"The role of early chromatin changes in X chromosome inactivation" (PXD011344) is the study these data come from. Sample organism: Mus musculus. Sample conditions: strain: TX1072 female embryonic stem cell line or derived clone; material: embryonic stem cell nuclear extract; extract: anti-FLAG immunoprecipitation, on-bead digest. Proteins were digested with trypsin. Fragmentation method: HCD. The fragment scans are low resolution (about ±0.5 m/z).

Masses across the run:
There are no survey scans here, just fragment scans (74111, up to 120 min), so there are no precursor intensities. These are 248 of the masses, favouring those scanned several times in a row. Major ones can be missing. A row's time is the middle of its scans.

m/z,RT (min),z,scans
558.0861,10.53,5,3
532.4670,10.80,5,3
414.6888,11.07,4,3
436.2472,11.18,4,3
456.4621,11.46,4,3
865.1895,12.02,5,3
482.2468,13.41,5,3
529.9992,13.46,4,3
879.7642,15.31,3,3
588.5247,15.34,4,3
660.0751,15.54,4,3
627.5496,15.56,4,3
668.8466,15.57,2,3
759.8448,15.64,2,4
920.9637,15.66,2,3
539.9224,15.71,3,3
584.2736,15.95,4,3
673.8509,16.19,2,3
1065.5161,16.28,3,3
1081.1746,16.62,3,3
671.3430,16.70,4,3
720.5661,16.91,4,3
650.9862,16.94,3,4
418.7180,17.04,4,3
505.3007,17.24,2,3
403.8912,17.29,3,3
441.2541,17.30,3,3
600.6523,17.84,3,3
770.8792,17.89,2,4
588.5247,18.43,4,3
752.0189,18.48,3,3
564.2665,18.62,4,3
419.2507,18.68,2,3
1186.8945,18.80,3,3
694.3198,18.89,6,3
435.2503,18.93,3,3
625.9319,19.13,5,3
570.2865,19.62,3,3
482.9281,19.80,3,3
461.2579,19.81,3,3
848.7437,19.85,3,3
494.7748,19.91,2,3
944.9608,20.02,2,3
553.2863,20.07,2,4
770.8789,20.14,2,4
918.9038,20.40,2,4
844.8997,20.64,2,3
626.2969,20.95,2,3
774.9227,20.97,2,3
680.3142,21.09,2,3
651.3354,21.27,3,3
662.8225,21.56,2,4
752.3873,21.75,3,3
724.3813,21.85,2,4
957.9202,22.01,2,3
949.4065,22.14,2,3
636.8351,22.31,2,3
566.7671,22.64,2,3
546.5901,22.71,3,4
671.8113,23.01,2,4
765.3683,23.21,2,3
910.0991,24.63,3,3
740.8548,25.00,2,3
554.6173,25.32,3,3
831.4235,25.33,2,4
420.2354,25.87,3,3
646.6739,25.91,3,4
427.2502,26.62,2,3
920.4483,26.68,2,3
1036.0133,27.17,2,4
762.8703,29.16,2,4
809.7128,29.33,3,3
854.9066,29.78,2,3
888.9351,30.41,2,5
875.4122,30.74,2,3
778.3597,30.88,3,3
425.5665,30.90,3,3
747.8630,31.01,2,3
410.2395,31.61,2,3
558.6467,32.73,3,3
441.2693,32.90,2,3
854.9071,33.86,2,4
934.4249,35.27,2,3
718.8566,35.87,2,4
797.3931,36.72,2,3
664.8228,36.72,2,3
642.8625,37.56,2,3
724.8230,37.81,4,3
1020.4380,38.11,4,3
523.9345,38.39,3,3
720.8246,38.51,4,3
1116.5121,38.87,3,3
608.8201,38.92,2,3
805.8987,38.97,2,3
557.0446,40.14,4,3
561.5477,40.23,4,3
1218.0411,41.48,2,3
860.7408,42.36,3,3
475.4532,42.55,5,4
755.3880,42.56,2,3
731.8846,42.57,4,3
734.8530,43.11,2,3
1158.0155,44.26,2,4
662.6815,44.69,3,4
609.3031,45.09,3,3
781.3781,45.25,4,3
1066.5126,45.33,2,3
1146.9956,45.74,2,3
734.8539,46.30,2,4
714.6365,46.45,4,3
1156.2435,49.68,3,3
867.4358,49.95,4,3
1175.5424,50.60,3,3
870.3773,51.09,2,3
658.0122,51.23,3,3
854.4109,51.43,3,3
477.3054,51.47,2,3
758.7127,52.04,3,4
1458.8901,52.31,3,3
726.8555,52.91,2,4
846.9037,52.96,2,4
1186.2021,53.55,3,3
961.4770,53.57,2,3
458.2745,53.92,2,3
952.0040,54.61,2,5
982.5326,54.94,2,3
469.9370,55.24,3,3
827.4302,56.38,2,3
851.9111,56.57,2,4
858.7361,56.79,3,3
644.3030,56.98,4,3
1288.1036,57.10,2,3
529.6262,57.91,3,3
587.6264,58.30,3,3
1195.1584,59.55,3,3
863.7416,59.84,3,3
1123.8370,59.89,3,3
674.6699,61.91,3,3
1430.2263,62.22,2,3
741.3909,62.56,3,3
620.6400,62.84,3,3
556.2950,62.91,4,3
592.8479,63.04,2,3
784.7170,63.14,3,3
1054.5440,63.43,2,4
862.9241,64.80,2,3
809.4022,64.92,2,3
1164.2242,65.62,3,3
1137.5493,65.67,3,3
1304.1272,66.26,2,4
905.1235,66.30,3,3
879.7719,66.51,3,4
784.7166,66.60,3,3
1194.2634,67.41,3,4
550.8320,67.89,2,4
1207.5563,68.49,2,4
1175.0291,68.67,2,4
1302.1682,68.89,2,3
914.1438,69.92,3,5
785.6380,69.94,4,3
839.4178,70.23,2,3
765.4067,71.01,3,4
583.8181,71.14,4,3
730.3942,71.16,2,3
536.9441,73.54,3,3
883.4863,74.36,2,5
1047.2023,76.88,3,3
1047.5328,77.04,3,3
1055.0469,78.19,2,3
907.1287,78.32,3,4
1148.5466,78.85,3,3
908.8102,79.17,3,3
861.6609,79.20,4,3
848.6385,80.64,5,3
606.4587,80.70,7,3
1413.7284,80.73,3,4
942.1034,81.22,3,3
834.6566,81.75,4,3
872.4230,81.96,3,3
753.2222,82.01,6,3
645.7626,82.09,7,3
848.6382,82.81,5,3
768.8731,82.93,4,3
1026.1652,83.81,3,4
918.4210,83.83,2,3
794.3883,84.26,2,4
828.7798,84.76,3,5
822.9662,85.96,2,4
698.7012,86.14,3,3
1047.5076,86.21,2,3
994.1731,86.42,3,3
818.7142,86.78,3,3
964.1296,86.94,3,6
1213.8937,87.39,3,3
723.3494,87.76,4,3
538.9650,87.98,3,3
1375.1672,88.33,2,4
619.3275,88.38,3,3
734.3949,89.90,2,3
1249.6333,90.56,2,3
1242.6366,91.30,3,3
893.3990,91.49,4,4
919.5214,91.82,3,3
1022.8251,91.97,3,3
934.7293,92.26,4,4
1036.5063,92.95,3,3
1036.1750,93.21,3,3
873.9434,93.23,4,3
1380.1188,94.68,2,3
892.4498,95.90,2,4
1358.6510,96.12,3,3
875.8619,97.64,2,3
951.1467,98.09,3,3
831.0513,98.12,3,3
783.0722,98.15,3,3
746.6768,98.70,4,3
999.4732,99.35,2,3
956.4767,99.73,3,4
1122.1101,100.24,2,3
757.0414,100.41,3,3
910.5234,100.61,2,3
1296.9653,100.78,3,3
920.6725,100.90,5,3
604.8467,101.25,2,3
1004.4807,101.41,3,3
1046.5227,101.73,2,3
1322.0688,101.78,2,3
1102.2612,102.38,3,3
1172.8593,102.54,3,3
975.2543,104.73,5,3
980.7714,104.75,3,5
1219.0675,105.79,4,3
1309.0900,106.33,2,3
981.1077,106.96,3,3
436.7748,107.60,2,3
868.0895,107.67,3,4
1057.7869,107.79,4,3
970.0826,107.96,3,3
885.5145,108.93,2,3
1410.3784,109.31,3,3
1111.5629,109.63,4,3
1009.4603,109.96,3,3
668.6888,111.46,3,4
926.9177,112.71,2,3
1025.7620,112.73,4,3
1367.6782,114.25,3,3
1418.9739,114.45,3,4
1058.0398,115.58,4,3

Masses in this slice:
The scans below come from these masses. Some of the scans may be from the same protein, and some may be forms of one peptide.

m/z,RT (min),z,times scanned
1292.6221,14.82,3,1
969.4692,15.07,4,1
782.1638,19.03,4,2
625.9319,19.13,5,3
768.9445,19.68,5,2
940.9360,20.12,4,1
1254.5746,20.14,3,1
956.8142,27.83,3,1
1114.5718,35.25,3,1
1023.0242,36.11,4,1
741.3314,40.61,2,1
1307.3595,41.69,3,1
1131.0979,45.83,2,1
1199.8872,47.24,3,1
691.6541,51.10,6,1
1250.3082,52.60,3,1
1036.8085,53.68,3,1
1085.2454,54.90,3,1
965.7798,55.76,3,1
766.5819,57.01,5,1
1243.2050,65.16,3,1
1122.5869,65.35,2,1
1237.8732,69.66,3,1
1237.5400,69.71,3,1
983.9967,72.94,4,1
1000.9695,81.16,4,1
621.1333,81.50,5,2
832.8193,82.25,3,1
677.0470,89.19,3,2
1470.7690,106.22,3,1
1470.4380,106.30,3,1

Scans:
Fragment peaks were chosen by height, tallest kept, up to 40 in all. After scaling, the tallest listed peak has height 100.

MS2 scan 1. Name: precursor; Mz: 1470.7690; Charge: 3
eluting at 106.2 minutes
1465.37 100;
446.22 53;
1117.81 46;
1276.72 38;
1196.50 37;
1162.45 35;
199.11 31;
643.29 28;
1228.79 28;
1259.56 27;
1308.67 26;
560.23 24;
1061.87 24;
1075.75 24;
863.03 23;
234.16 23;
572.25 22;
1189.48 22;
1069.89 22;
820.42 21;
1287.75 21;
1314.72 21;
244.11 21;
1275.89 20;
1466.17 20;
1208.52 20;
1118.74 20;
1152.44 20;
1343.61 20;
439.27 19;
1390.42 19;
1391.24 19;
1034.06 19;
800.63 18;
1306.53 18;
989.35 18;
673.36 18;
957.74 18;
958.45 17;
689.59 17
Peak labels: 446.22 y4; 1162.45 y19++; 1228.79 y11; 560.23 y5; 234.16 y2; 820.42 y7; 1343.61 b24-H2O++; 1390.42 y36+++; 673.36 y6
Candidate: QIIDQDKHALLDVTPNAVDRLNYAQWYPIVVFLNPDSK with an M+1 precursor (40%); other (60%)
From: Tight junction protein 1 (Tjp1, P39447), if the peptide is right

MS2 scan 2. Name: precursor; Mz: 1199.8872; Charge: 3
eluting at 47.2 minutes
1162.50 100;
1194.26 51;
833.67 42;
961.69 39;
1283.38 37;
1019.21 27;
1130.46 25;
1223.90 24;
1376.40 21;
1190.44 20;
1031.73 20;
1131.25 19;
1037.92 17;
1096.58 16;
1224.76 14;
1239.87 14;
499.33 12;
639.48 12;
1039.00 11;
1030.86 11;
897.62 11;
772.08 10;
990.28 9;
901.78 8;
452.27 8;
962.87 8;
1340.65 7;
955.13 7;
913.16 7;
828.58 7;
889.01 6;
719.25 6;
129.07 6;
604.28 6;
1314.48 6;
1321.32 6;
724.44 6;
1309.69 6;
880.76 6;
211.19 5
Peak labels: 1162.50 y27+++; 1194.26 precursor-H2O+++; 833.67 y13++; 961.69 y15++; 1283.38 y20++ or b10; 1019.21 y16++; 1376.40 y21++; 1096.58 y25+++ or b17++; 1239.87 y19++; 639.48 y10++; 897.62 y14++; 719.25 b6; 604.28 b5; 211.19 b2
Candidate: IPTYEDQWSYYDDKQPYQPRPFENQHPR (90%)
From: Tight junction protein 1 (Tjp1, P39447)

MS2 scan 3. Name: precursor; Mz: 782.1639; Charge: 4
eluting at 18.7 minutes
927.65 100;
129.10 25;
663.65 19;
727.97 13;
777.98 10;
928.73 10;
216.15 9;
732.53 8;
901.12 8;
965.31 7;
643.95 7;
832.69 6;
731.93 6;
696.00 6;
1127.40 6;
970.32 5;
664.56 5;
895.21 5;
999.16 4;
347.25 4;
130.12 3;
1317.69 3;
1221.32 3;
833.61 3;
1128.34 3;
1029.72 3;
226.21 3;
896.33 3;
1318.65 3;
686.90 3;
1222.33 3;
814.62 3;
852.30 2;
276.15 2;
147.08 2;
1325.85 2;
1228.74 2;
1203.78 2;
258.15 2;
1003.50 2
Peak labels: 927.65 y26+++; 129.10 y1-H2O; 663.65 y12++; 777.98 precursor-H2O++++; 901.12 b17++; 965.31 y17++; 643.95 y17+++; 832.69 b16++; 731.93 y13++; 1127.40 y20++; 895.21 y25+++; 999.16 y28+++; 347.25 b3; 1221.32 y22++; 814.62 y22+++; 852.30 y23+++; 276.15 y2; 147.08 y1; 1228.74 y11; 1003.50 y9
Candidate: MSKPGAISTPVKHVDDHPPKAVEEVTVEK (99%)
From: Tight junction protein 1 (Tjp1, P39447)

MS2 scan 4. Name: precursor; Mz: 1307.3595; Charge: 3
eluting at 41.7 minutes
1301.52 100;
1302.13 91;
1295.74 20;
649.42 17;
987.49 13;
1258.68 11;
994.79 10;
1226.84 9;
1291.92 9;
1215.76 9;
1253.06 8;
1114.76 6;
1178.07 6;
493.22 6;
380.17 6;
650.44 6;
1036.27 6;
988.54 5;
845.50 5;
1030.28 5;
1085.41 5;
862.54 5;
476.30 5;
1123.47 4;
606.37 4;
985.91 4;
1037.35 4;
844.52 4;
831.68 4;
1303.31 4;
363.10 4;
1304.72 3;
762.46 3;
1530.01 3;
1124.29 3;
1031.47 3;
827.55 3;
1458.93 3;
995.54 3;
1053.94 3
Peak labels: 649.42 y5; 987.49 y8; 1258.68 b33+++ or y33-H2O+++; 994.79 b18++; 1291.92 y22++; 1215.76 b32+++; 493.22 b4; 380.17 b3; 650.44 y5 isotope; 988.54 y8 isotope; 845.50 b7-NH3; 862.54 b7; 476.30 b4-NH3; 606.37 b5; 844.52 b7-H2O; 363.10 b3-NH3; 762.46 y6
Candidate: QNHILKQPALGHPGQRPDKEPNLAYEPQLPYIEK with an M+1 precursor (80%); other (20%)
From: Tight junction protein 1 (Tjp1, P39447), if the peptide is right

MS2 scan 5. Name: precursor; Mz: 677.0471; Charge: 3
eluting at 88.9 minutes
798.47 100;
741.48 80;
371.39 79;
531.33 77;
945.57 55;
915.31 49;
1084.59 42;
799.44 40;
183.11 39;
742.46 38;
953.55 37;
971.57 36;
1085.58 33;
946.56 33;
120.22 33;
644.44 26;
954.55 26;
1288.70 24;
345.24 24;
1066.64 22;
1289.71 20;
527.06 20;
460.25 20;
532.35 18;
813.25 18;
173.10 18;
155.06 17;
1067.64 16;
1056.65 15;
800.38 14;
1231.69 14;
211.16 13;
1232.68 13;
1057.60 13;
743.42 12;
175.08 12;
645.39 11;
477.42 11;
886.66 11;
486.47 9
Peak labels: 798.47 y8; 741.48 y7; 371.39 y7++; 531.33 y5; 945.57 y9; 915.31 y17++; 1084.59 b10; 799.44 y8 isotope; 183.11 b2-H2O; 742.46 y7 isotope; 953.55 b9-H2O; 971.57 b9; 1085.58 b10 isotope; 946.56 y9 isotope; 120.22 imm. F; 644.44 y6; 954.55 b9-H2O isotope; 1288.70 b12; 345.24 y3; 1066.64 b10-H2O; 1289.71 b12 isotope; 460.25 y4; 532.35 y5 isotope; 813.25 y15++; 173.10 a2 or y3++; 1067.64 b10-H2O isotope; 1056.65 a10; 1231.69 b11; 1232.68 b11 isotope; 175.08 y1; 645.39 y6 isotope; 477.42 b9-H2O++; 886.66 y16++; 486.47 b9++
Candidate: EAGFLRPVTIFGPIADVAR (99%)
From: Tight junction protein 1 (Tjp1, P39447)

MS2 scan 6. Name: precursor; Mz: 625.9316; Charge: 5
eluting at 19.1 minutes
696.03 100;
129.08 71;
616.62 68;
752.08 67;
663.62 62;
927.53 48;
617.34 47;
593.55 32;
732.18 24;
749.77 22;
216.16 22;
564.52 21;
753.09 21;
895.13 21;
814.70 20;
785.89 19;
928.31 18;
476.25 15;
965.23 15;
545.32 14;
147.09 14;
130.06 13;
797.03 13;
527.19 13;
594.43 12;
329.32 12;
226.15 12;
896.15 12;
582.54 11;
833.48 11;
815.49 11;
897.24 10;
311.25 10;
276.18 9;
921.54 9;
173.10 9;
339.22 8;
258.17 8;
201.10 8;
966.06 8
The same neutral mass as scan 3, at another charge and at about the same time. Shared peaks include scan 3's y1, y2, y12++, y17++, y22+++, y25+++ and y26+++.
Peak labels: 129.08 y1-H2O; 752.08 y20+++; 663.62 y12++; 927.53 y26+++; 732.18 y13++ or b21+++; 895.13 y25+++; 814.70 y22+++; 476.25 y4; 965.23 y17++; 147.09 y1; 833.48 y7; 276.18 y2; 258.17 y2-H2O; 201.10 b2-H2O
Candidate: MSKPGAISTPVKHVDDHPPKAVEEVTVEK (99%)
From: Tight junction protein 1 (Tjp1, P39447)

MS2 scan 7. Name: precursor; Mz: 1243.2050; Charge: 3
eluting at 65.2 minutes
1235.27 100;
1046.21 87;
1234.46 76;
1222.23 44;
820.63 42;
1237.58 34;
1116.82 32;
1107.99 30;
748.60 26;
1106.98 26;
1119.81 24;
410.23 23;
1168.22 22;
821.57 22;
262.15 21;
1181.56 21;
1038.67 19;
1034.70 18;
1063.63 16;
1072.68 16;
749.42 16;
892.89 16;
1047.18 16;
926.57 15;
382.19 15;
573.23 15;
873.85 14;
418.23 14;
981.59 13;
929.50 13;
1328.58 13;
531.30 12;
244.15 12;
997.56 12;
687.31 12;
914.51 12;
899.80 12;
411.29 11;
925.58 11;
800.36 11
Peak labels: -
Candidate: no reliable match

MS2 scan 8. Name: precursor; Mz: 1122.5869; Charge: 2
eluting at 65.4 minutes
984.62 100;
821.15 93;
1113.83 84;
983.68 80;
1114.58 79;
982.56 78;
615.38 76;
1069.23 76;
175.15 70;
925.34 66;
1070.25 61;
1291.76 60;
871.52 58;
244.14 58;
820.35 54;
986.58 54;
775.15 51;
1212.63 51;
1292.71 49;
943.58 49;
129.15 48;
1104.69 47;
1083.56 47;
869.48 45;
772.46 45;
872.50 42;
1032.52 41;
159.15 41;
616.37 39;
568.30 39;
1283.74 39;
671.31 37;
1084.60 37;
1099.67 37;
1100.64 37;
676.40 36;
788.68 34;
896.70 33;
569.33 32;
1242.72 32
Peak labels: 1113.83 precursor-H2O++; 175.15 y1; 871.52 y8; 986.58 y9; 775.15 y14++; 1212.63 y11; 943.58 b8-H2O; 772.46 y7; 872.50 y8 isotope; 1032.52 b9; 1283.74 y12; 671.31 y6; 1099.67 y10; 896.70 y16++
Candidate: (pyro)-QIIDQDKHALLDVTPNAVDR (99%)
From: Tight junction protein 1 (Tjp1, P39447)

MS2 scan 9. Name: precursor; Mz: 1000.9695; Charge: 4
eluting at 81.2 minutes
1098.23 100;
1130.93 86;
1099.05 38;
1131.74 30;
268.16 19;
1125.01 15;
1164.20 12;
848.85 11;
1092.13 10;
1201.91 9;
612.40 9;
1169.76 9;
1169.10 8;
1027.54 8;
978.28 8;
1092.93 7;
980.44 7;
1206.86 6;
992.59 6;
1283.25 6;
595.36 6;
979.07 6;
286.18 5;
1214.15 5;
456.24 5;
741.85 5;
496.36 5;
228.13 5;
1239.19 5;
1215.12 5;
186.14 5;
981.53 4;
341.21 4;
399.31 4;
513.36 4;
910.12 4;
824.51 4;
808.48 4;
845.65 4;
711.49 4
Peak labels: -
Candidate: no reliable match

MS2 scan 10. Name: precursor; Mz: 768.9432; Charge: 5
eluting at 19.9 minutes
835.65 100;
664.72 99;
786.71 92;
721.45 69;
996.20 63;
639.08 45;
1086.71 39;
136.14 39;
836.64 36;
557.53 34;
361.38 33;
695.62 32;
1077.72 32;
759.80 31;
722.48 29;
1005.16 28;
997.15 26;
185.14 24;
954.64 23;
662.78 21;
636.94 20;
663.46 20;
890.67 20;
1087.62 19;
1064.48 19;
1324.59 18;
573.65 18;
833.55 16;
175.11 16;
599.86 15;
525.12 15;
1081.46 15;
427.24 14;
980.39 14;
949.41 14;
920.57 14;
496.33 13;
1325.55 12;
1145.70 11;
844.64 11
Peak labels: 835.65 y14++; 786.71 y14-H3PO4++ or y13++; 721.45 y6; 996.20 b18-H2O++; 1086.71 b19++; 136.14 imm. Y; 361.38 y6++; 1077.72 b19-H2O++; 722.48 y6 isotope; 1005.16 b18++; 954.64 b17++; 636.94 b17+++; 890.67 b16++ or y23-H3PO4+++; 573.65 y10++; 833.55 b15++; 175.11 y1 or b2; 525.12 y9++; 920.57 y8; 496.33 y4; 1145.70 y10
Candidate: SSEPVREDSSGMHHENQTYPPYS(ph)PQAQPQAIHR (50%); SSEPVREDSSGMHHENQTYPPY(ph)SPQAQPQAIHR (40%)
Same sequence; the site is what is uncertain.
From: Tight junction protein 1 (Tjp1, P39447)

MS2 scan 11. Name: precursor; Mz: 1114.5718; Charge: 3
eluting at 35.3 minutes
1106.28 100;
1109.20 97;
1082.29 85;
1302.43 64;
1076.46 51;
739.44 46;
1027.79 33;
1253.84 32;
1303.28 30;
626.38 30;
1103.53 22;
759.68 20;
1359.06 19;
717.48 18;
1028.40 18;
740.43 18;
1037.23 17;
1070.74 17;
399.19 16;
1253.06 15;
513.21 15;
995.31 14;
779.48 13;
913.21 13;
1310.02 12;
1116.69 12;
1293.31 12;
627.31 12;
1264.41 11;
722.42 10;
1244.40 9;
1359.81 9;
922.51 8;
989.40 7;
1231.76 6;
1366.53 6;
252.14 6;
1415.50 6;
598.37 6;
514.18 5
Peak labels: 1082.29 precursor-H3PO4+++; 1302.43 y23++; 739.44 b6; 1027.79 y27+++; 1253.84 y22++; 626.38 b5; 759.68 b13++; 1359.06 y24++; 717.48 y6; 740.43 b6 isotope; 399.19 b3; 513.21 b4; 913.21 y16++; 1310.02 y24-H3PO4++; 1293.31 y23-H2O++; 627.31 b5 isotope; 1264.41 b23-H3PO4++; 722.42 b6-NH3; 1366.53 y25-H3PO4++; 1415.50 y25++; 598.37 a5; 514.18 b4 isotope
Candidate: FNHNLLPSETVHKPELSSKTPTS(ph)PKTLMK (25%); FNHNLLPSETVHKPELS(ph)SKTPTSPKTLMK (20%); FNHNLLPSETVHKPELSS(ph)KTPTSPKTLMK (20%); FNHNLLPS(ph)ETVHKPELSSKTPTSPKTLMK (10%); other (25%)
Same sequence; the site is what is uncertain.
From: Tight junction protein 1 (Tjp1, P39447), if the peptide is right

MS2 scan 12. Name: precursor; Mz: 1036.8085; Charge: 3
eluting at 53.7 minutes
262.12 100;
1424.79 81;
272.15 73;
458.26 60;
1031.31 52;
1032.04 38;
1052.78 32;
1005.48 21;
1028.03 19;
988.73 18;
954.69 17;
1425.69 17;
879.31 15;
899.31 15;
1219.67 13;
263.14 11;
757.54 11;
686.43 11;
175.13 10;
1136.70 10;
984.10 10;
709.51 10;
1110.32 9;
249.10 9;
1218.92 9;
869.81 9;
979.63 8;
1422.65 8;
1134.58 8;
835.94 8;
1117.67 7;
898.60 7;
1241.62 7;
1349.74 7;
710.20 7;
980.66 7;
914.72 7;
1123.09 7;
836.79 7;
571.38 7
Peak labels: 262.12 y2; 458.26 b4-NH3; 1052.78 b17++; 1005.48 y9; 175.13 y1; 1136.70 b19++; 249.10 b2; 1134.58 y10; 835.94 y21+++; 1117.67 y10-NH3; 1241.62 b21++
Candidate: (pyro)-QHPEEASERGYFQRFEEPAPLSYDSR (90%)
From: Tight junction protein 1 (Tjp1, P39447)

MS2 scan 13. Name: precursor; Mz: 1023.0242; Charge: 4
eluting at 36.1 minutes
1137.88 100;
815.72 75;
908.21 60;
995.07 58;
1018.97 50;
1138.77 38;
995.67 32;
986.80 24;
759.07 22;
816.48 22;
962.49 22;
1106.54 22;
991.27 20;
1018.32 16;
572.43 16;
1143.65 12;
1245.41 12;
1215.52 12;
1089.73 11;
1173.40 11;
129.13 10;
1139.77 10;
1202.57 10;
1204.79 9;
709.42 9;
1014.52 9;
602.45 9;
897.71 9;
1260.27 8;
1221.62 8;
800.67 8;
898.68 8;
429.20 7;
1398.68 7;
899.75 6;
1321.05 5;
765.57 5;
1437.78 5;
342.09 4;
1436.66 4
Peak labels: 1137.88 y22++; 908.21 b17++; 995.07 y29+++; 995.67 b30+++; 759.07 y22+++; 1106.54 b10; 1018.32 precursor-H2O++++; 572.43 b5; 1245.41 y24++; 1173.40 y34+++; 129.13 y1-H2O; 1202.57 y10; 1204.79 b24++; 602.45 b11++; 897.71 b27+++; 800.67 b15++; 429.20 a4; 1398.68 y12
Candidate: KDVNDTASFKPPEVASKPPGASLAGPKPVPQSQFSEHDK with an M+1 precursor (80%); other (20%)
From: Tight junction protein 1 (Tjp1, P39447), if the peptide is right

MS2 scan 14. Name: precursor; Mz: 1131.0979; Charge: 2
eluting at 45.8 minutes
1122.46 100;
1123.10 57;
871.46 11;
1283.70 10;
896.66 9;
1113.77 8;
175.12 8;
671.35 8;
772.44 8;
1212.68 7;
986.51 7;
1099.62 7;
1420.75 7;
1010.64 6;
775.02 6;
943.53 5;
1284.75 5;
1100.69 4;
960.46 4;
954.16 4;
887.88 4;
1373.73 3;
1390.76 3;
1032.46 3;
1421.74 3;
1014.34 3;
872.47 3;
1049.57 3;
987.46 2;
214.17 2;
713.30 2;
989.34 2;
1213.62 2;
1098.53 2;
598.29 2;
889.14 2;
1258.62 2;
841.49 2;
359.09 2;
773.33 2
Compared with scan 8, this peptide measures about 17.02 Da heavier. Recurring here: that scan's y7, y8, y9, y10, y11, y12, y14++ and y16++. Shifted by that mass: that scan's b9 to 1049.57.
Peak labels: 1122.46 precursor-H2O++; 871.46 y8; 1283.70 y12; 896.66 y16++; 175.12 y1; 671.35 y6; 772.44 y7; 1212.68 y11; 986.51 y9; 1099.62 y10; 1420.75 y13; 1010.64 y18++; 775.02 y14++; 1284.75 y12 isotope; 1100.69 y10 isotope; 960.46 b8-H2O; 954.16 y17++; 1373.73 b12-NH3; 1390.76 b12; 1032.46 b9-NH3; 1421.74 y13 isotope; 872.47 y8 isotope; 1049.57 b9; 987.46 y9 isotope; 214.17 a2; 713.30 b6; 1213.62 y11 isotope; 598.29 b5; 1258.62 b11-NH3; 841.49 b7; 773.33 y7 isotope
Candidate: QIIDQDKHALLDVTPNAVDR (99%)
From: Tight junction protein 1 (Tjp1, P39447)

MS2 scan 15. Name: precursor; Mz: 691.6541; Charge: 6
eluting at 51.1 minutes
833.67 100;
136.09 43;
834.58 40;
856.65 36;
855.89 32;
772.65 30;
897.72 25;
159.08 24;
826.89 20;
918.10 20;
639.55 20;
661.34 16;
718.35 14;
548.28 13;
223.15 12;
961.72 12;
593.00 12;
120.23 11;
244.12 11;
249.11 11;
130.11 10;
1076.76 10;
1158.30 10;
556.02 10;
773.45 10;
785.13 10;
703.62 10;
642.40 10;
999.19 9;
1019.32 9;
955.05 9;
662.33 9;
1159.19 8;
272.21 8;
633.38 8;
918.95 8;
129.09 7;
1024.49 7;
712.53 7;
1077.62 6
Compared with scan 2, the neutral mass is about 547.24 Da heavier. The peaks in common include scan 2's y10++, y13++, y14++, y15++ and y16++.
Peak labels: 833.67 y13++; 136.09 imm. Y; 855.89 y20+++; 772.65 y18+++; 897.72 y14++; 159.08 imm. W; 826.89 y19+++; 918.10 y21+++; 639.55 y10++; 661.34 b5; 718.35 y17+++; 548.28 b4; 961.72 y15++; 120.23 imm. F; 249.11 a2; 1076.76 y17++; 1158.30 y18++; 785.13 y12++ or b18+++; 703.62 y11++; 1019.32 y16++; 662.33 b5 isotope; 272.21 y2; 1024.49 y8
Candidate: FEDRIPTYEDQWSYYDDKQPYQPRPFENQHPR (99%)
From: Tight junction protein 1 (Tjp1, P39447)

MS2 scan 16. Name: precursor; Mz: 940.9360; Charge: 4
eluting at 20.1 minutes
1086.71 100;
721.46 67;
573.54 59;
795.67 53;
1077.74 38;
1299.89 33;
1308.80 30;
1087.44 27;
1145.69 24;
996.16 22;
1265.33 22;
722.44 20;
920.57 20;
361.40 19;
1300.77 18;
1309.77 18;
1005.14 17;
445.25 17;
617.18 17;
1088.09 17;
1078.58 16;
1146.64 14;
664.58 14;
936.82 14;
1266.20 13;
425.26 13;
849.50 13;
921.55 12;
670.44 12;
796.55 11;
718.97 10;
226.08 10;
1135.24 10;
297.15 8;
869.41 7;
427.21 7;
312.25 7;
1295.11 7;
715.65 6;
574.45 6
Peak labels: 1086.71 b19++; 721.46 y6; 573.54 y10++; 795.67 y14++; 1077.74 b19-H2O++; 1299.89 b23-H2O++; 1308.80 b23++; 1145.69 y10; 996.16 b18-H2O++; 1265.33 b22++; 722.44 y6 isotope; 920.57 y8; 361.40 y6++; 1005.14 b18++; 617.18 y11++; 1088.09 y28+++; 1146.64 y10 isotope; 936.82 precursor-H2O++++; 425.26 y3; 849.50 y7; 921.55 y8 isotope; 670.44 b18+++; 1135.24 b20++; 312.25 y2
Candidate: SSEPVREDSSGMHHENQTYPPYSPQAQPQAIHR (90%)
From: Tight junction protein 1 (Tjp1, P39447)

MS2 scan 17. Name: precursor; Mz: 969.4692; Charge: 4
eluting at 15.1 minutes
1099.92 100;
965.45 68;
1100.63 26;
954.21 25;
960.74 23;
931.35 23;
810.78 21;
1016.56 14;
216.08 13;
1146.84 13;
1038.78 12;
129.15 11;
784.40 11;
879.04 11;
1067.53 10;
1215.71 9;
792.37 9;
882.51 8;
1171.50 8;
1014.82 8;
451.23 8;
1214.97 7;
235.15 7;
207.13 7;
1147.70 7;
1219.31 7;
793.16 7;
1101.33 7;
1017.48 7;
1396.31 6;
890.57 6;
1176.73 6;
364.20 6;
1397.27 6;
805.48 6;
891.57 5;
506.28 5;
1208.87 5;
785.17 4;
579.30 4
Peak labels: 1099.92 y31+++; 931.35 y26+++; 810.78 b23+++ or y22+++; 1016.56 y9; 216.08 y2-H2O; 1146.84 b22++ or y21++; 1038.78 y19++; 129.15 y1-H2O; 1067.53 b10-NH3 or y30+++; 792.37 b15++ or y14++; 882.51 b25+++; 1171.50 y33+++; 1014.82 y28+++; 451.23 b4; 235.15 b2; 207.13 a2; 1017.48 y9 isotope; 1396.31 y26++; 890.57 y16++; 364.20 b3; 805.48 y7; 579.30 b5
Candidate: SFESKPSAHLPAGHHSEPAKPVHSQSQPNFSSYSSK (90%)
From: Tight junction protein 1 (Tjp1, P39447)

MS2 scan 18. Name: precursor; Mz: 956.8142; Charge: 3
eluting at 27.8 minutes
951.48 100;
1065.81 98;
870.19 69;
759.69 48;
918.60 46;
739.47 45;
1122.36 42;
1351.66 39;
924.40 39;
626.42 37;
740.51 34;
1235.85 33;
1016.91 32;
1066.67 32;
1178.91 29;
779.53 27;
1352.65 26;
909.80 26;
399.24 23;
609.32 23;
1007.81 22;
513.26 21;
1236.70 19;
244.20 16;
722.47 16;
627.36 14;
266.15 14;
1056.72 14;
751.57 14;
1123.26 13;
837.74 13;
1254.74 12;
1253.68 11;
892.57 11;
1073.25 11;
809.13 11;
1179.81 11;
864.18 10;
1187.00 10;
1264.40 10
Peak labels: 1065.81 y19++; 870.19 y23+++; 759.69 b13++; 739.47 b6; 1122.36 y20++; 1351.66 y12; 924.40 precursor-H3PO4+++; 626.42 b5; 1235.85 y22++; 1016.91 y18++; 1178.91 y21++; 1352.65 y12 isotope; 399.24 b3; 609.32 y5; 513.26 b4; 244.20 y2; 722.47 b6-NH3; 627.36 b5 isotope; 1056.72 y19-H2O++; 1254.74 y11; 1253.68 y12-H3PO4; 1073.25 y20-H3PO4++; 809.13 y14++; 1187.00 y22-H3PO4++; 1264.40 b23-H3PO4++
Candidate: FNHNLLPSETVHKPELSSKTPTS(ph)PK (65%); FNHNLLPSETVHKPELSSKT(ph)PTSPK (15%); FNHNLLPSETVHKPELSS(ph)KTPTSPK (5%); FNHNLLPSETVHKPELS(ph)SKTPTSPK (5%)
Same sequence; the site is what is uncertain.
From: Tight junction protein 1 (Tjp1, P39447)

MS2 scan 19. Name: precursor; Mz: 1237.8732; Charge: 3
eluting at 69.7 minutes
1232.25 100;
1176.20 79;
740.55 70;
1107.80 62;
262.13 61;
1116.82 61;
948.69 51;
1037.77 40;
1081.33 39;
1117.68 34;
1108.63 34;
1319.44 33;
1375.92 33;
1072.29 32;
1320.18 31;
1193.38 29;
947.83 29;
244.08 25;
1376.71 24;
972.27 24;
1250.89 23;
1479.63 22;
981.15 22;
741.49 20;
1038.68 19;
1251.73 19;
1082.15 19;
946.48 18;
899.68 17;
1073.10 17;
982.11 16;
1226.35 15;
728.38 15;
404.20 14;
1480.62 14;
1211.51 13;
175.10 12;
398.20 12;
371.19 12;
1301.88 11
Peak labels: 740.55 y13++; 262.13 y2; 1116.82 b21++; 1037.77 b19++; 1081.33 b20++; 1319.44 y23++; 1375.92 y24++; 244.08 b3; 972.27 b18-H2O++ or b18-NH3++; 1250.89 y22++; 1479.63 y13; 981.15 b18++; 946.48 y8; 899.68 b17++; 728.38 y6; 1480.62 y13 isotope; 1211.51 b12; 175.10 y1; 398.20 b5-H2O; 1301.88 b25++
Candidate: ADGATSDDLDLHDDRLSYLSAPGSEYSMYSTDSR with an M+1 precursor (35%); other (65%)
From: Tight junction protein 1 (Tjp1, P39447), if the peptide is right

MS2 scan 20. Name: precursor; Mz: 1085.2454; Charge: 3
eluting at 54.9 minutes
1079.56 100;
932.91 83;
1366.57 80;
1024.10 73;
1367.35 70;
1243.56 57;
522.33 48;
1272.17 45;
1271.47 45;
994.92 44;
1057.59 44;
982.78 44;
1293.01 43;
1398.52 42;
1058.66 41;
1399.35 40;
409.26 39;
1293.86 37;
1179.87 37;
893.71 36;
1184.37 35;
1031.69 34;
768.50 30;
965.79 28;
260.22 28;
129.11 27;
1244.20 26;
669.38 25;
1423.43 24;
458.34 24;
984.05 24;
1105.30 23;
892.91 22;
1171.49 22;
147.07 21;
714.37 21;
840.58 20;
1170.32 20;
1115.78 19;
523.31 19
Peak labels: 1079.56 precursor-H2O+++; 932.91 b26+++; 1366.57 y25++; 1024.10 y28+++; 1243.56 y23++; 522.33 b5; 994.92 y27+++; 1293.01 y24++; 1398.52 b26++; 409.26 b4; 1179.87 y22++; 893.71 y17++; 1184.37 b22++; 768.50 b7; 260.22 y2; 129.11 y1-H2O; 669.38 b6; 1423.43 y26++; 458.34 y4; 984.05 b18++; 147.07 y1; 523.31 b5 isotope
Candidate: LASHIFVKEISQDSLAARDGN(deam)IQEGDVVLK (35%); LASHIFVKEISQ(deam)DSLAARDGNIQEGDVVLK (30%); LASHIFVKEISQDSLAARDGNIQ(deam)EGDVVLK (10%); other (25%)
Same sequence; the site is what is uncertain.
From: Tight junction protein 1 (Tjp1, P39447), if the peptide is right

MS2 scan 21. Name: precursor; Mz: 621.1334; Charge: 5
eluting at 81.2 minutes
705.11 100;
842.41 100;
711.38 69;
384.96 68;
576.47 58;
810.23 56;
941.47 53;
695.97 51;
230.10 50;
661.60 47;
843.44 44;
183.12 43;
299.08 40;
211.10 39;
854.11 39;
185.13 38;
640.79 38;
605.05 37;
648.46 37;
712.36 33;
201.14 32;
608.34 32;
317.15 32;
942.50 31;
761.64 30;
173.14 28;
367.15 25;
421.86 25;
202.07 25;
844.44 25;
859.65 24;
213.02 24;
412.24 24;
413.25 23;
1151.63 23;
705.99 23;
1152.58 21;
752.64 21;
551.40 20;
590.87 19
Peak labels: 842.41 y8; 711.38 y7; 576.47 y11++; 941.47 y9; 230.10 b2; 843.44 y8 isotope; 854.11 y24+++; 712.36 y7 isotope; 608.34 y6; 317.15 b3 or y3; 942.50 y9 isotope; 421.86 y8++; 213.02 b2-NH3; 412.24 b4-H2O; 1151.63 y11; 1152.58 y11 isotope; 551.40 y5
Candidate: DNSILPPLDKEKGETLLSPLVMCGPHGLK (90%)
From: Tight junction protein 1 (Tjp1, P39447)

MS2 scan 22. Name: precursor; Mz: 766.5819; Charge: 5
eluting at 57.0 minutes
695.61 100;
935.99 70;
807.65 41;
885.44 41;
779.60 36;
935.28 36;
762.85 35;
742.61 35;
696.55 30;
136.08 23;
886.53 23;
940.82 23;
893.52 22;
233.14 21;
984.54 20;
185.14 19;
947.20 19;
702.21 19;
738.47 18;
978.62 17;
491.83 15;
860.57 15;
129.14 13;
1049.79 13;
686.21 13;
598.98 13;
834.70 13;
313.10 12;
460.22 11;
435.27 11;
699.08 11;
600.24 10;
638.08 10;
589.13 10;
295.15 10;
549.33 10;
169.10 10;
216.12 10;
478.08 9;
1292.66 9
Peak labels: 695.61 y13++; 885.44 b8-H3PO4; 779.60 y15++; 762.85 precursor-H2O^5; 742.61 b14-H3PO4++; 136.08 imm. Y; 886.53 b8-H3PO4 isotope; 978.62 y9-NH3; 491.83 b9-H3PO4++; 129.14 a1 or y1-H2O; 686.21 b12++ or b13-H3PO4++; 834.70 b16-H3PO4++; 435.27 b3; 589.13 b11-H3PO4++ or b10++; 216.12 y2-H2O; 1292.66 y12
Candidate: RYDPAQAT(ph)PPPPPLPSQYSQPAPPLSSSSLHIHSK (65%); RYDPAQATPPPPPLPSQYS(ph)QPAPPLSSSSLHIHSK (5%); other (30%)
Same sequence; the site is what is uncertain.
From: Tight junction protein 1 (Tjp1, P39447), if the peptide is right

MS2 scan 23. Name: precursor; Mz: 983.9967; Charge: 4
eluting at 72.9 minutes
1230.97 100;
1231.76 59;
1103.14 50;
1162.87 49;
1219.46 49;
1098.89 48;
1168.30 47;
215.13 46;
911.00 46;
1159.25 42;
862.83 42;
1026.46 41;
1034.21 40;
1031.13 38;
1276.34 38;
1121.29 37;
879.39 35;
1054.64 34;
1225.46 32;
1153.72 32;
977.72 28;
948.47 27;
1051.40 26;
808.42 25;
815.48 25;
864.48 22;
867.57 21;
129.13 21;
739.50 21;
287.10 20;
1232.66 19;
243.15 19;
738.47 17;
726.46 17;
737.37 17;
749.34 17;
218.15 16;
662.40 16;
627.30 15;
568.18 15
Peak labels: 1230.97 y35+++; 1103.14 y21++; 215.13 a2; 1159.25 y33+++; 879.39 y8; 864.48 b16++; 129.13 y1-H2O; 287.10 b5++; 243.15 b2; 218.15 y2
Candidate: EISQDSLAARDGNIQEGDVVLKINGTVTENMSLTDAK with an M+1 precursor (55%); other (45%)
From: Tight junction protein 1 (Tjp1, P39447), if the peptide is right

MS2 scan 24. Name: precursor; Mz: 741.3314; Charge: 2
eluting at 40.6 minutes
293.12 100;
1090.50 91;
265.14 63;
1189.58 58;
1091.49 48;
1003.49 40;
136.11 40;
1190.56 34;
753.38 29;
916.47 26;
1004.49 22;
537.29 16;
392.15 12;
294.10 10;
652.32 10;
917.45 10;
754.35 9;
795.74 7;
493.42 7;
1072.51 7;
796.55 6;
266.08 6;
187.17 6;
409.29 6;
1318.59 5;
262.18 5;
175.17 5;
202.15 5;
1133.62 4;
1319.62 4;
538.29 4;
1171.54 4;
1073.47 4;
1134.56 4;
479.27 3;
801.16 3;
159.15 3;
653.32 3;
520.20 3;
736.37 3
Peak labels: 293.12 b2; 1090.50 y9; 265.14 a2; 1189.58 y10; 1091.49 y9 isotope; 1003.49 y8; 1190.56 y10 isotope; 753.38 y6; 916.47 y7; 1004.49 y8 isotope; 537.29 y4; 392.15 b3; 652.32 y5; 917.45 y7 isotope; 754.35 y6 isotope; 493.42 y8-H2O++; 1072.51 y9-H2O; 409.29 y3; 1318.59 y11; 262.18 y2; 175.17 y1; 1319.62 y11 isotope; 1171.54 y10-H2O; 479.27 b4; 653.32 y5 isotope; 520.20 y4-NH3; 736.37 y6-NH3
Candidate: YEVSSYTDQFSR (99%)
From: Tight junction protein 1 (Tjp1, P39447)

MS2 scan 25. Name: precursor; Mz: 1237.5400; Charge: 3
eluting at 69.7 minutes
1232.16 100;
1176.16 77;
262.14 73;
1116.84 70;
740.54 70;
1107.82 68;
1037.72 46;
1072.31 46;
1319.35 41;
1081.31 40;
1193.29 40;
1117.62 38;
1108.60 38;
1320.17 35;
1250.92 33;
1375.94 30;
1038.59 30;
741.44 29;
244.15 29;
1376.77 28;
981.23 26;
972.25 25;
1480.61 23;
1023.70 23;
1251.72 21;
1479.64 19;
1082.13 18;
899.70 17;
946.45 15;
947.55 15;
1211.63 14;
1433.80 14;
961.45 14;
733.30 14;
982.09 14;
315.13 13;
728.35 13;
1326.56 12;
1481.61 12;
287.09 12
Peak labels: 262.14 y2; 1116.84 b21++; 740.54 y13++; 1037.72 b19++; 1319.35 y23++; 1081.31 b20++; 1193.29 y21++; 1250.92 y22++; 1375.94 y24++; 244.15 b3 or y2-H2O; 981.23 b18++; 1480.61 y26-H2O++; 1479.64 y13; 899.70 b17++; 946.45 y8; 1211.63 b12; 961.45 b10; 733.30 b8; 315.13 b4; 728.35 y6; 1326.56 b13; 287.09 a4
Candidate: ADGATSDDLDLHDDRLSYLSAPGSEYSMYSTDSR (90%)
From: Tight junction protein 1 (Tjp1, P39447)

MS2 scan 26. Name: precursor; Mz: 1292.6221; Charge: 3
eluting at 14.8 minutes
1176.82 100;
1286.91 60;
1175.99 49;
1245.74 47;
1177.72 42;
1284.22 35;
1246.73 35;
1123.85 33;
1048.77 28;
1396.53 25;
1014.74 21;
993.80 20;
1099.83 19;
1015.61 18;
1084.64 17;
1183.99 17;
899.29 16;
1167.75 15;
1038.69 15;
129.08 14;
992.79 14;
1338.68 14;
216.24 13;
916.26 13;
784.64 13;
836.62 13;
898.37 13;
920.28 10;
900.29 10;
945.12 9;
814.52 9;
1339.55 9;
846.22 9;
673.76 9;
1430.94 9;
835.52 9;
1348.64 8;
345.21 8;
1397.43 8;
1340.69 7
Peak labels: -
Candidate: no reliable match

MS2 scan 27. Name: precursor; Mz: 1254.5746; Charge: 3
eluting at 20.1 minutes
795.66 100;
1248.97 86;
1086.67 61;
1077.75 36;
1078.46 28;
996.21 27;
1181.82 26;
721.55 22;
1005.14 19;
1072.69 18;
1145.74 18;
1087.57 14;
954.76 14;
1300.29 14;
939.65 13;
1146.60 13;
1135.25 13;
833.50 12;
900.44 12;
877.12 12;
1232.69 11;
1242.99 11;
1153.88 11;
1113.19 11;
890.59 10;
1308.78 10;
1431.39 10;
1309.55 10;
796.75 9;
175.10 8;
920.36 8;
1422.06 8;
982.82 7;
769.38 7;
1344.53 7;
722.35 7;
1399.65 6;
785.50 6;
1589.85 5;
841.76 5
Peak labels: 795.66 y14++; 1086.67 b19++; 1077.75 b19-H2O++; 996.21 b18-H2O++; 1181.82 y20++; 721.55 y6; 1005.14 b18++; 1145.74 y10; 954.76 b17++ or y25+++; 1146.60 y10 isotope; 1135.25 b20++; 833.50 b15++; 900.44 b8; 877.12 y15++; 1232.69 y11; 1113.19 y19++ or b30+++; 890.59 b16++; 1308.78 b23++; 1431.39 y25++; 175.10 y1 or b2; 920.36 y8; 1422.06 y25-H2O++; 982.82 y17-H2O++; 1344.53 y23++; 1399.65 b13; 785.50 b7; 1589.85 y14
Candidate: SSEPVREDSSGMHHENQTYPPYSPQAQPQAIHR with an M+1 precursor (50%); SSEPVREDSSGMHHENQ(deam)TYPPYSPQAQPQAIHR (20%); SSEPVREDSSGMHHEN(deam)QTYPPYSPQAQPQAIHR (15%); other (15%)
From: Tight junction protein 1 (Tjp1, P39447)

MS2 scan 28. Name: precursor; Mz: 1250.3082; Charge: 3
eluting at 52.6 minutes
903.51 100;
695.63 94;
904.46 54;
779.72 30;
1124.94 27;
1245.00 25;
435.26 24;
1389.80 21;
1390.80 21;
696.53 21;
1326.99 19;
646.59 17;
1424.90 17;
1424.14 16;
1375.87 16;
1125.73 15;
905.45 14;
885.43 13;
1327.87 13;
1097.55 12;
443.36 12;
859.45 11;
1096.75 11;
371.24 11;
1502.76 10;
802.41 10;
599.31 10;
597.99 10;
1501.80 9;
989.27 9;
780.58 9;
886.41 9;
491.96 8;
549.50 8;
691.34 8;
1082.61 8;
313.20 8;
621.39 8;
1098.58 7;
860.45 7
Peak labels: 903.51 b8; 695.63 y13++; 904.46 b8 isotope; 779.72 y15++; 1124.94 y21++; 435.26 b3; 1389.80 y13; 1390.80 y13 isotope; 1326.99 y25++; 646.59 b12++; 1424.14 y27++; 885.43 b8-H2O; 1097.55 b10; 1096.75 b20++; 371.24 y3; 1502.76 b14 isotope; 802.41 b7; 597.99 b11++; 1501.80 b14; 989.27 b18++; 549.50 b10++; 1082.61 y10; 621.39 y5; 1098.58 b10 isotope
Candidate: RYDPAQATPPPPPLPSQYSQPAPPLSSSSLHIHSK (90%)
From: Tight junction protein 1 (Tjp1, P39447)

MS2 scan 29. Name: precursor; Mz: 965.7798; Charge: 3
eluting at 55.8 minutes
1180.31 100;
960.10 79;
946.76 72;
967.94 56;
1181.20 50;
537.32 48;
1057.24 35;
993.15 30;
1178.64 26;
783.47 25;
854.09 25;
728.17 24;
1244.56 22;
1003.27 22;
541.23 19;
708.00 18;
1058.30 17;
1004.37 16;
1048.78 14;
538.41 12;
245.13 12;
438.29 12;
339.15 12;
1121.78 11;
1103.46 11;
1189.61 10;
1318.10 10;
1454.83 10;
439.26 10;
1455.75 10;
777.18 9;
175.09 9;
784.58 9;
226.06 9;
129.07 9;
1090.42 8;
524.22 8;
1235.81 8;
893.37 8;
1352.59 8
Against scan 24, the neutral mass is about 1413.67 Da heavier. Recurring here: scan 24's y1, y4, y8, y9 and y10.
Peak labels: 1180.31 b20++; 960.10 precursor-H2O+++; 946.76 b16++; 537.32 y4; 1057.24 y17++; 993.15 y16++; 783.47 b7; 854.09 b14++; 1244.56 b21++; 1003.27 y8; 541.23 b5; 708.00 b12++; 1004.37 y8 isotope; 538.41 y4 isotope; 245.13 y2-NH3; 1121.78 y18++; 1189.61 y10; 175.09 y1; 784.58 b7 isotope; 1090.42 y9; 524.22 b5-NH3; 1235.81 y20++; 893.37 b8-H2O
Candidate: (pyro)-QASRDLEQPSYRYEVSSYTDQFSR (99%)
From: Tight junction protein 1 (Tjp1, P39447)

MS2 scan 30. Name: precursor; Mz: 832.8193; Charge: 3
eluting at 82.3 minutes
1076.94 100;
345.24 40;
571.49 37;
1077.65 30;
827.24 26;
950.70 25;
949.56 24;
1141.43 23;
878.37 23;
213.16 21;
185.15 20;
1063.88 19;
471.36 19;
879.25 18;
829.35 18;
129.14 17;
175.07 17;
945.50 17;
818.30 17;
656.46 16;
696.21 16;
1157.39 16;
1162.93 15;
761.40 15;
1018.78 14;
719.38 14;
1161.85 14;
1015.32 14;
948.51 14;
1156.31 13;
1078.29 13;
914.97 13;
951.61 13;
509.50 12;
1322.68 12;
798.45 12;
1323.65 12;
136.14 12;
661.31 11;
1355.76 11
Compared with scan 5, the neutral mass is about 467.32 Da heavier. Shared peaks include scan 5's y1, y3, y8, y9 and y17++.
Peak labels: 1076.94 b20++; 345.24 y3; 571.49 b10++; 950.70 y18++; 175.07 y1; 945.50 y9; 1161.85 b22++; 1015.32 y19++; 914.97 y17++; 798.45 y8; 1355.76 y13
Candidate: VVLREAGFLRPVTIFGPIADVAR (90%)
From: Tight junction protein 1 (Tjp1, P39447)

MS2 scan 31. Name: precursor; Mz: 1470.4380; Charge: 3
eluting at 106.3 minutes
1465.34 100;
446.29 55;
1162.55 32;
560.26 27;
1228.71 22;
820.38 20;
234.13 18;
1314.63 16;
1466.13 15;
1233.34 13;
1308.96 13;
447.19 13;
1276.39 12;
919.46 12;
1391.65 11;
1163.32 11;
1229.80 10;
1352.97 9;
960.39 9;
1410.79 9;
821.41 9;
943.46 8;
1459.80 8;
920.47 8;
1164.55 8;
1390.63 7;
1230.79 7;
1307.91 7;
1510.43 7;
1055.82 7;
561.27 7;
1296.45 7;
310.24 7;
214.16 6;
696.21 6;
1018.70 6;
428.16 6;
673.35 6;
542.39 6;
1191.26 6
Peak labels: 446.29 y4; 1162.55 b10; 560.26 y5; 1228.71 y11; 820.38 y7; 234.13 y2; 1233.34 y32+++; 447.19 y4 isotope; 919.46 y8; 1391.65 y12; 1229.80 y11 isotope; 1352.97 b24++ or y23-H2O++; 960.39 b8-H2O; 821.41 y7 isotope; 920.47 y8 isotope; 1390.63 b12; 1510.43 y26++; 561.27 y5 isotope; 214.16 a2; 428.16 y4-H2O; 673.35 y6
Candidate: QIIDQDKHALLDVTPNAVDRLNYAQWYPIVVFLNPDSK (90%)
From: Tight junction protein 1 (Tjp1, P39447)

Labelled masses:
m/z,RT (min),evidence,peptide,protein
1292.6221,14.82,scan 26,unknown,-
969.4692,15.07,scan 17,SFESKPSAHLPAGHHSEPAKPVHSQSQPNFSSYSSK,Tjp1
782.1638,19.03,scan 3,MSKPGAISTPVKHVDDHPPKAVEEVTVEK,Tjp1
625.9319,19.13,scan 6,MSKPGAISTPVKHVDDHPPKAVEEVTVEK,Tjp1
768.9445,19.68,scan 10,SSEPVREDSSGMHHENQTYPPYS(ph)PQAQPQAIHR (site uncertain),Tjp1
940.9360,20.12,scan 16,SSEPVREDSSGMHHENQTYPPYSPQAQPQAIHR,Tjp1
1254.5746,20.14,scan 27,SSEPVREDSSGMHHENQTYPPYSPQAQPQAIHR with an M+1 precursor (modification uncertain),Tjp1
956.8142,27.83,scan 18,FNHNLLPSETVHKPELSSKTPTS(ph)PK (site uncertain),Tjp1
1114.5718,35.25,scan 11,FNHNLLPSETVHKPELSSKTPTS(ph)PKTLMK (only a guess),"Tjp1, if the peptide is right"
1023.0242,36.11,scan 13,KDVNDTASFKPPEVASKPPGASLAGPKPVPQSQFSEHDK with an M+1 precursor (uncertain),"Tjp1, if the peptide is right"
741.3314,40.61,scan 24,YEVSSYTDQFSR,Tjp1
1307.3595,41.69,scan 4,QNHILKQPALGHPGQRPDKEPNLAYEPQLPYIEK with an M+1 precursor (uncertain),"Tjp1, if the peptide is right"
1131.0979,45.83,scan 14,QIIDQDKHALLDVTPNAVDR,Tjp1
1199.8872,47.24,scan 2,IPTYEDQWSYYDDKQPYQPRPFENQHPR,Tjp1
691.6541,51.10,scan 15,FEDRIPTYEDQWSYYDDKQPYQPRPFENQHPR,Tjp1
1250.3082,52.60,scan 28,RYDPAQATPPPPPLPSQYSQPAPPLSSSSLHIHSK,Tjp1
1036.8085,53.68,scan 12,(pyro)-QHPEEASERGYFQRFEEPAPLSYDSR,Tjp1
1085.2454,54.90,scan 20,LASHIFVKEISQDSLAARDGN(deam)IQEGDVVLK (only a guess),"Tjp1, if the peptide is right"
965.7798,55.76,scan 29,(pyro)-QASRDLEQPSYRYEVSSYTDQFSR,Tjp1
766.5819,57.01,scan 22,RYDPAQAT(ph)PPPPPLPSQYSQPAPPLSSSSLHIHSK (uncertain),"Tjp1, if the peptide is right"
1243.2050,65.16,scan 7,unknown,-
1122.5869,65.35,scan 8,(pyro)-QIIDQDKHALLDVTPNAVDR,Tjp1
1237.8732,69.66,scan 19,ADGATSDDLDLHDDRLSYLSAPGSEYSMYSTDSR with an M+1 precursor (only a guess),"Tjp1, if the peptide is right"
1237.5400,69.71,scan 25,ADGATSDDLDLHDDRLSYLSAPGSEYSMYSTDSR,Tjp1
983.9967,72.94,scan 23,EISQDSLAARDGNIQEGDVVLKINGTVTENMSLTDAK with an M+1 precursor (uncertain),"Tjp1, if the peptide is right"
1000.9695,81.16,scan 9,unknown,-
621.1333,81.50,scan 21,DNSILPPLDKEKGETLLSPLVMCGPHGLK,Tjp1
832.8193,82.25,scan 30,VVLREAGFLRPVTIFGPIADVAR,Tjp1
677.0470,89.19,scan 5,EAGFLRPVTIFGPIADVAR,Tjp1
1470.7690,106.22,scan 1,QIIDQDKHALLDVTPNAVDRLNYAQWYPIVVFLNPDSK with an M+1 precursor (only a guess),"Tjp1, if the peptide is right"
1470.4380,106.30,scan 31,QIIDQDKHALLDVTPNAVDRLNYAQWYPIVVFLNPDSK,Tjp1

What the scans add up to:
- Scans 2, 3, 5, 6, 8, 10, 12, 14, 15, 16, 17, 18, 21, 24, 25, 27, 28, 29, 30 and 31: 16 peptides of Tight junction protein 1 (Tjp1, P39447). These scans cover residues 346-374, 636-658, 696-733, 805-838, 877-909, 1049-1072, 1080-1111, 1117-1142, 1365-1400, 1416-1450, 1545-1569 and 1675-1703 of its 1745 residues. Scans 1, 4, 11, 13, 19, 20, 22 and 23 may belong here too.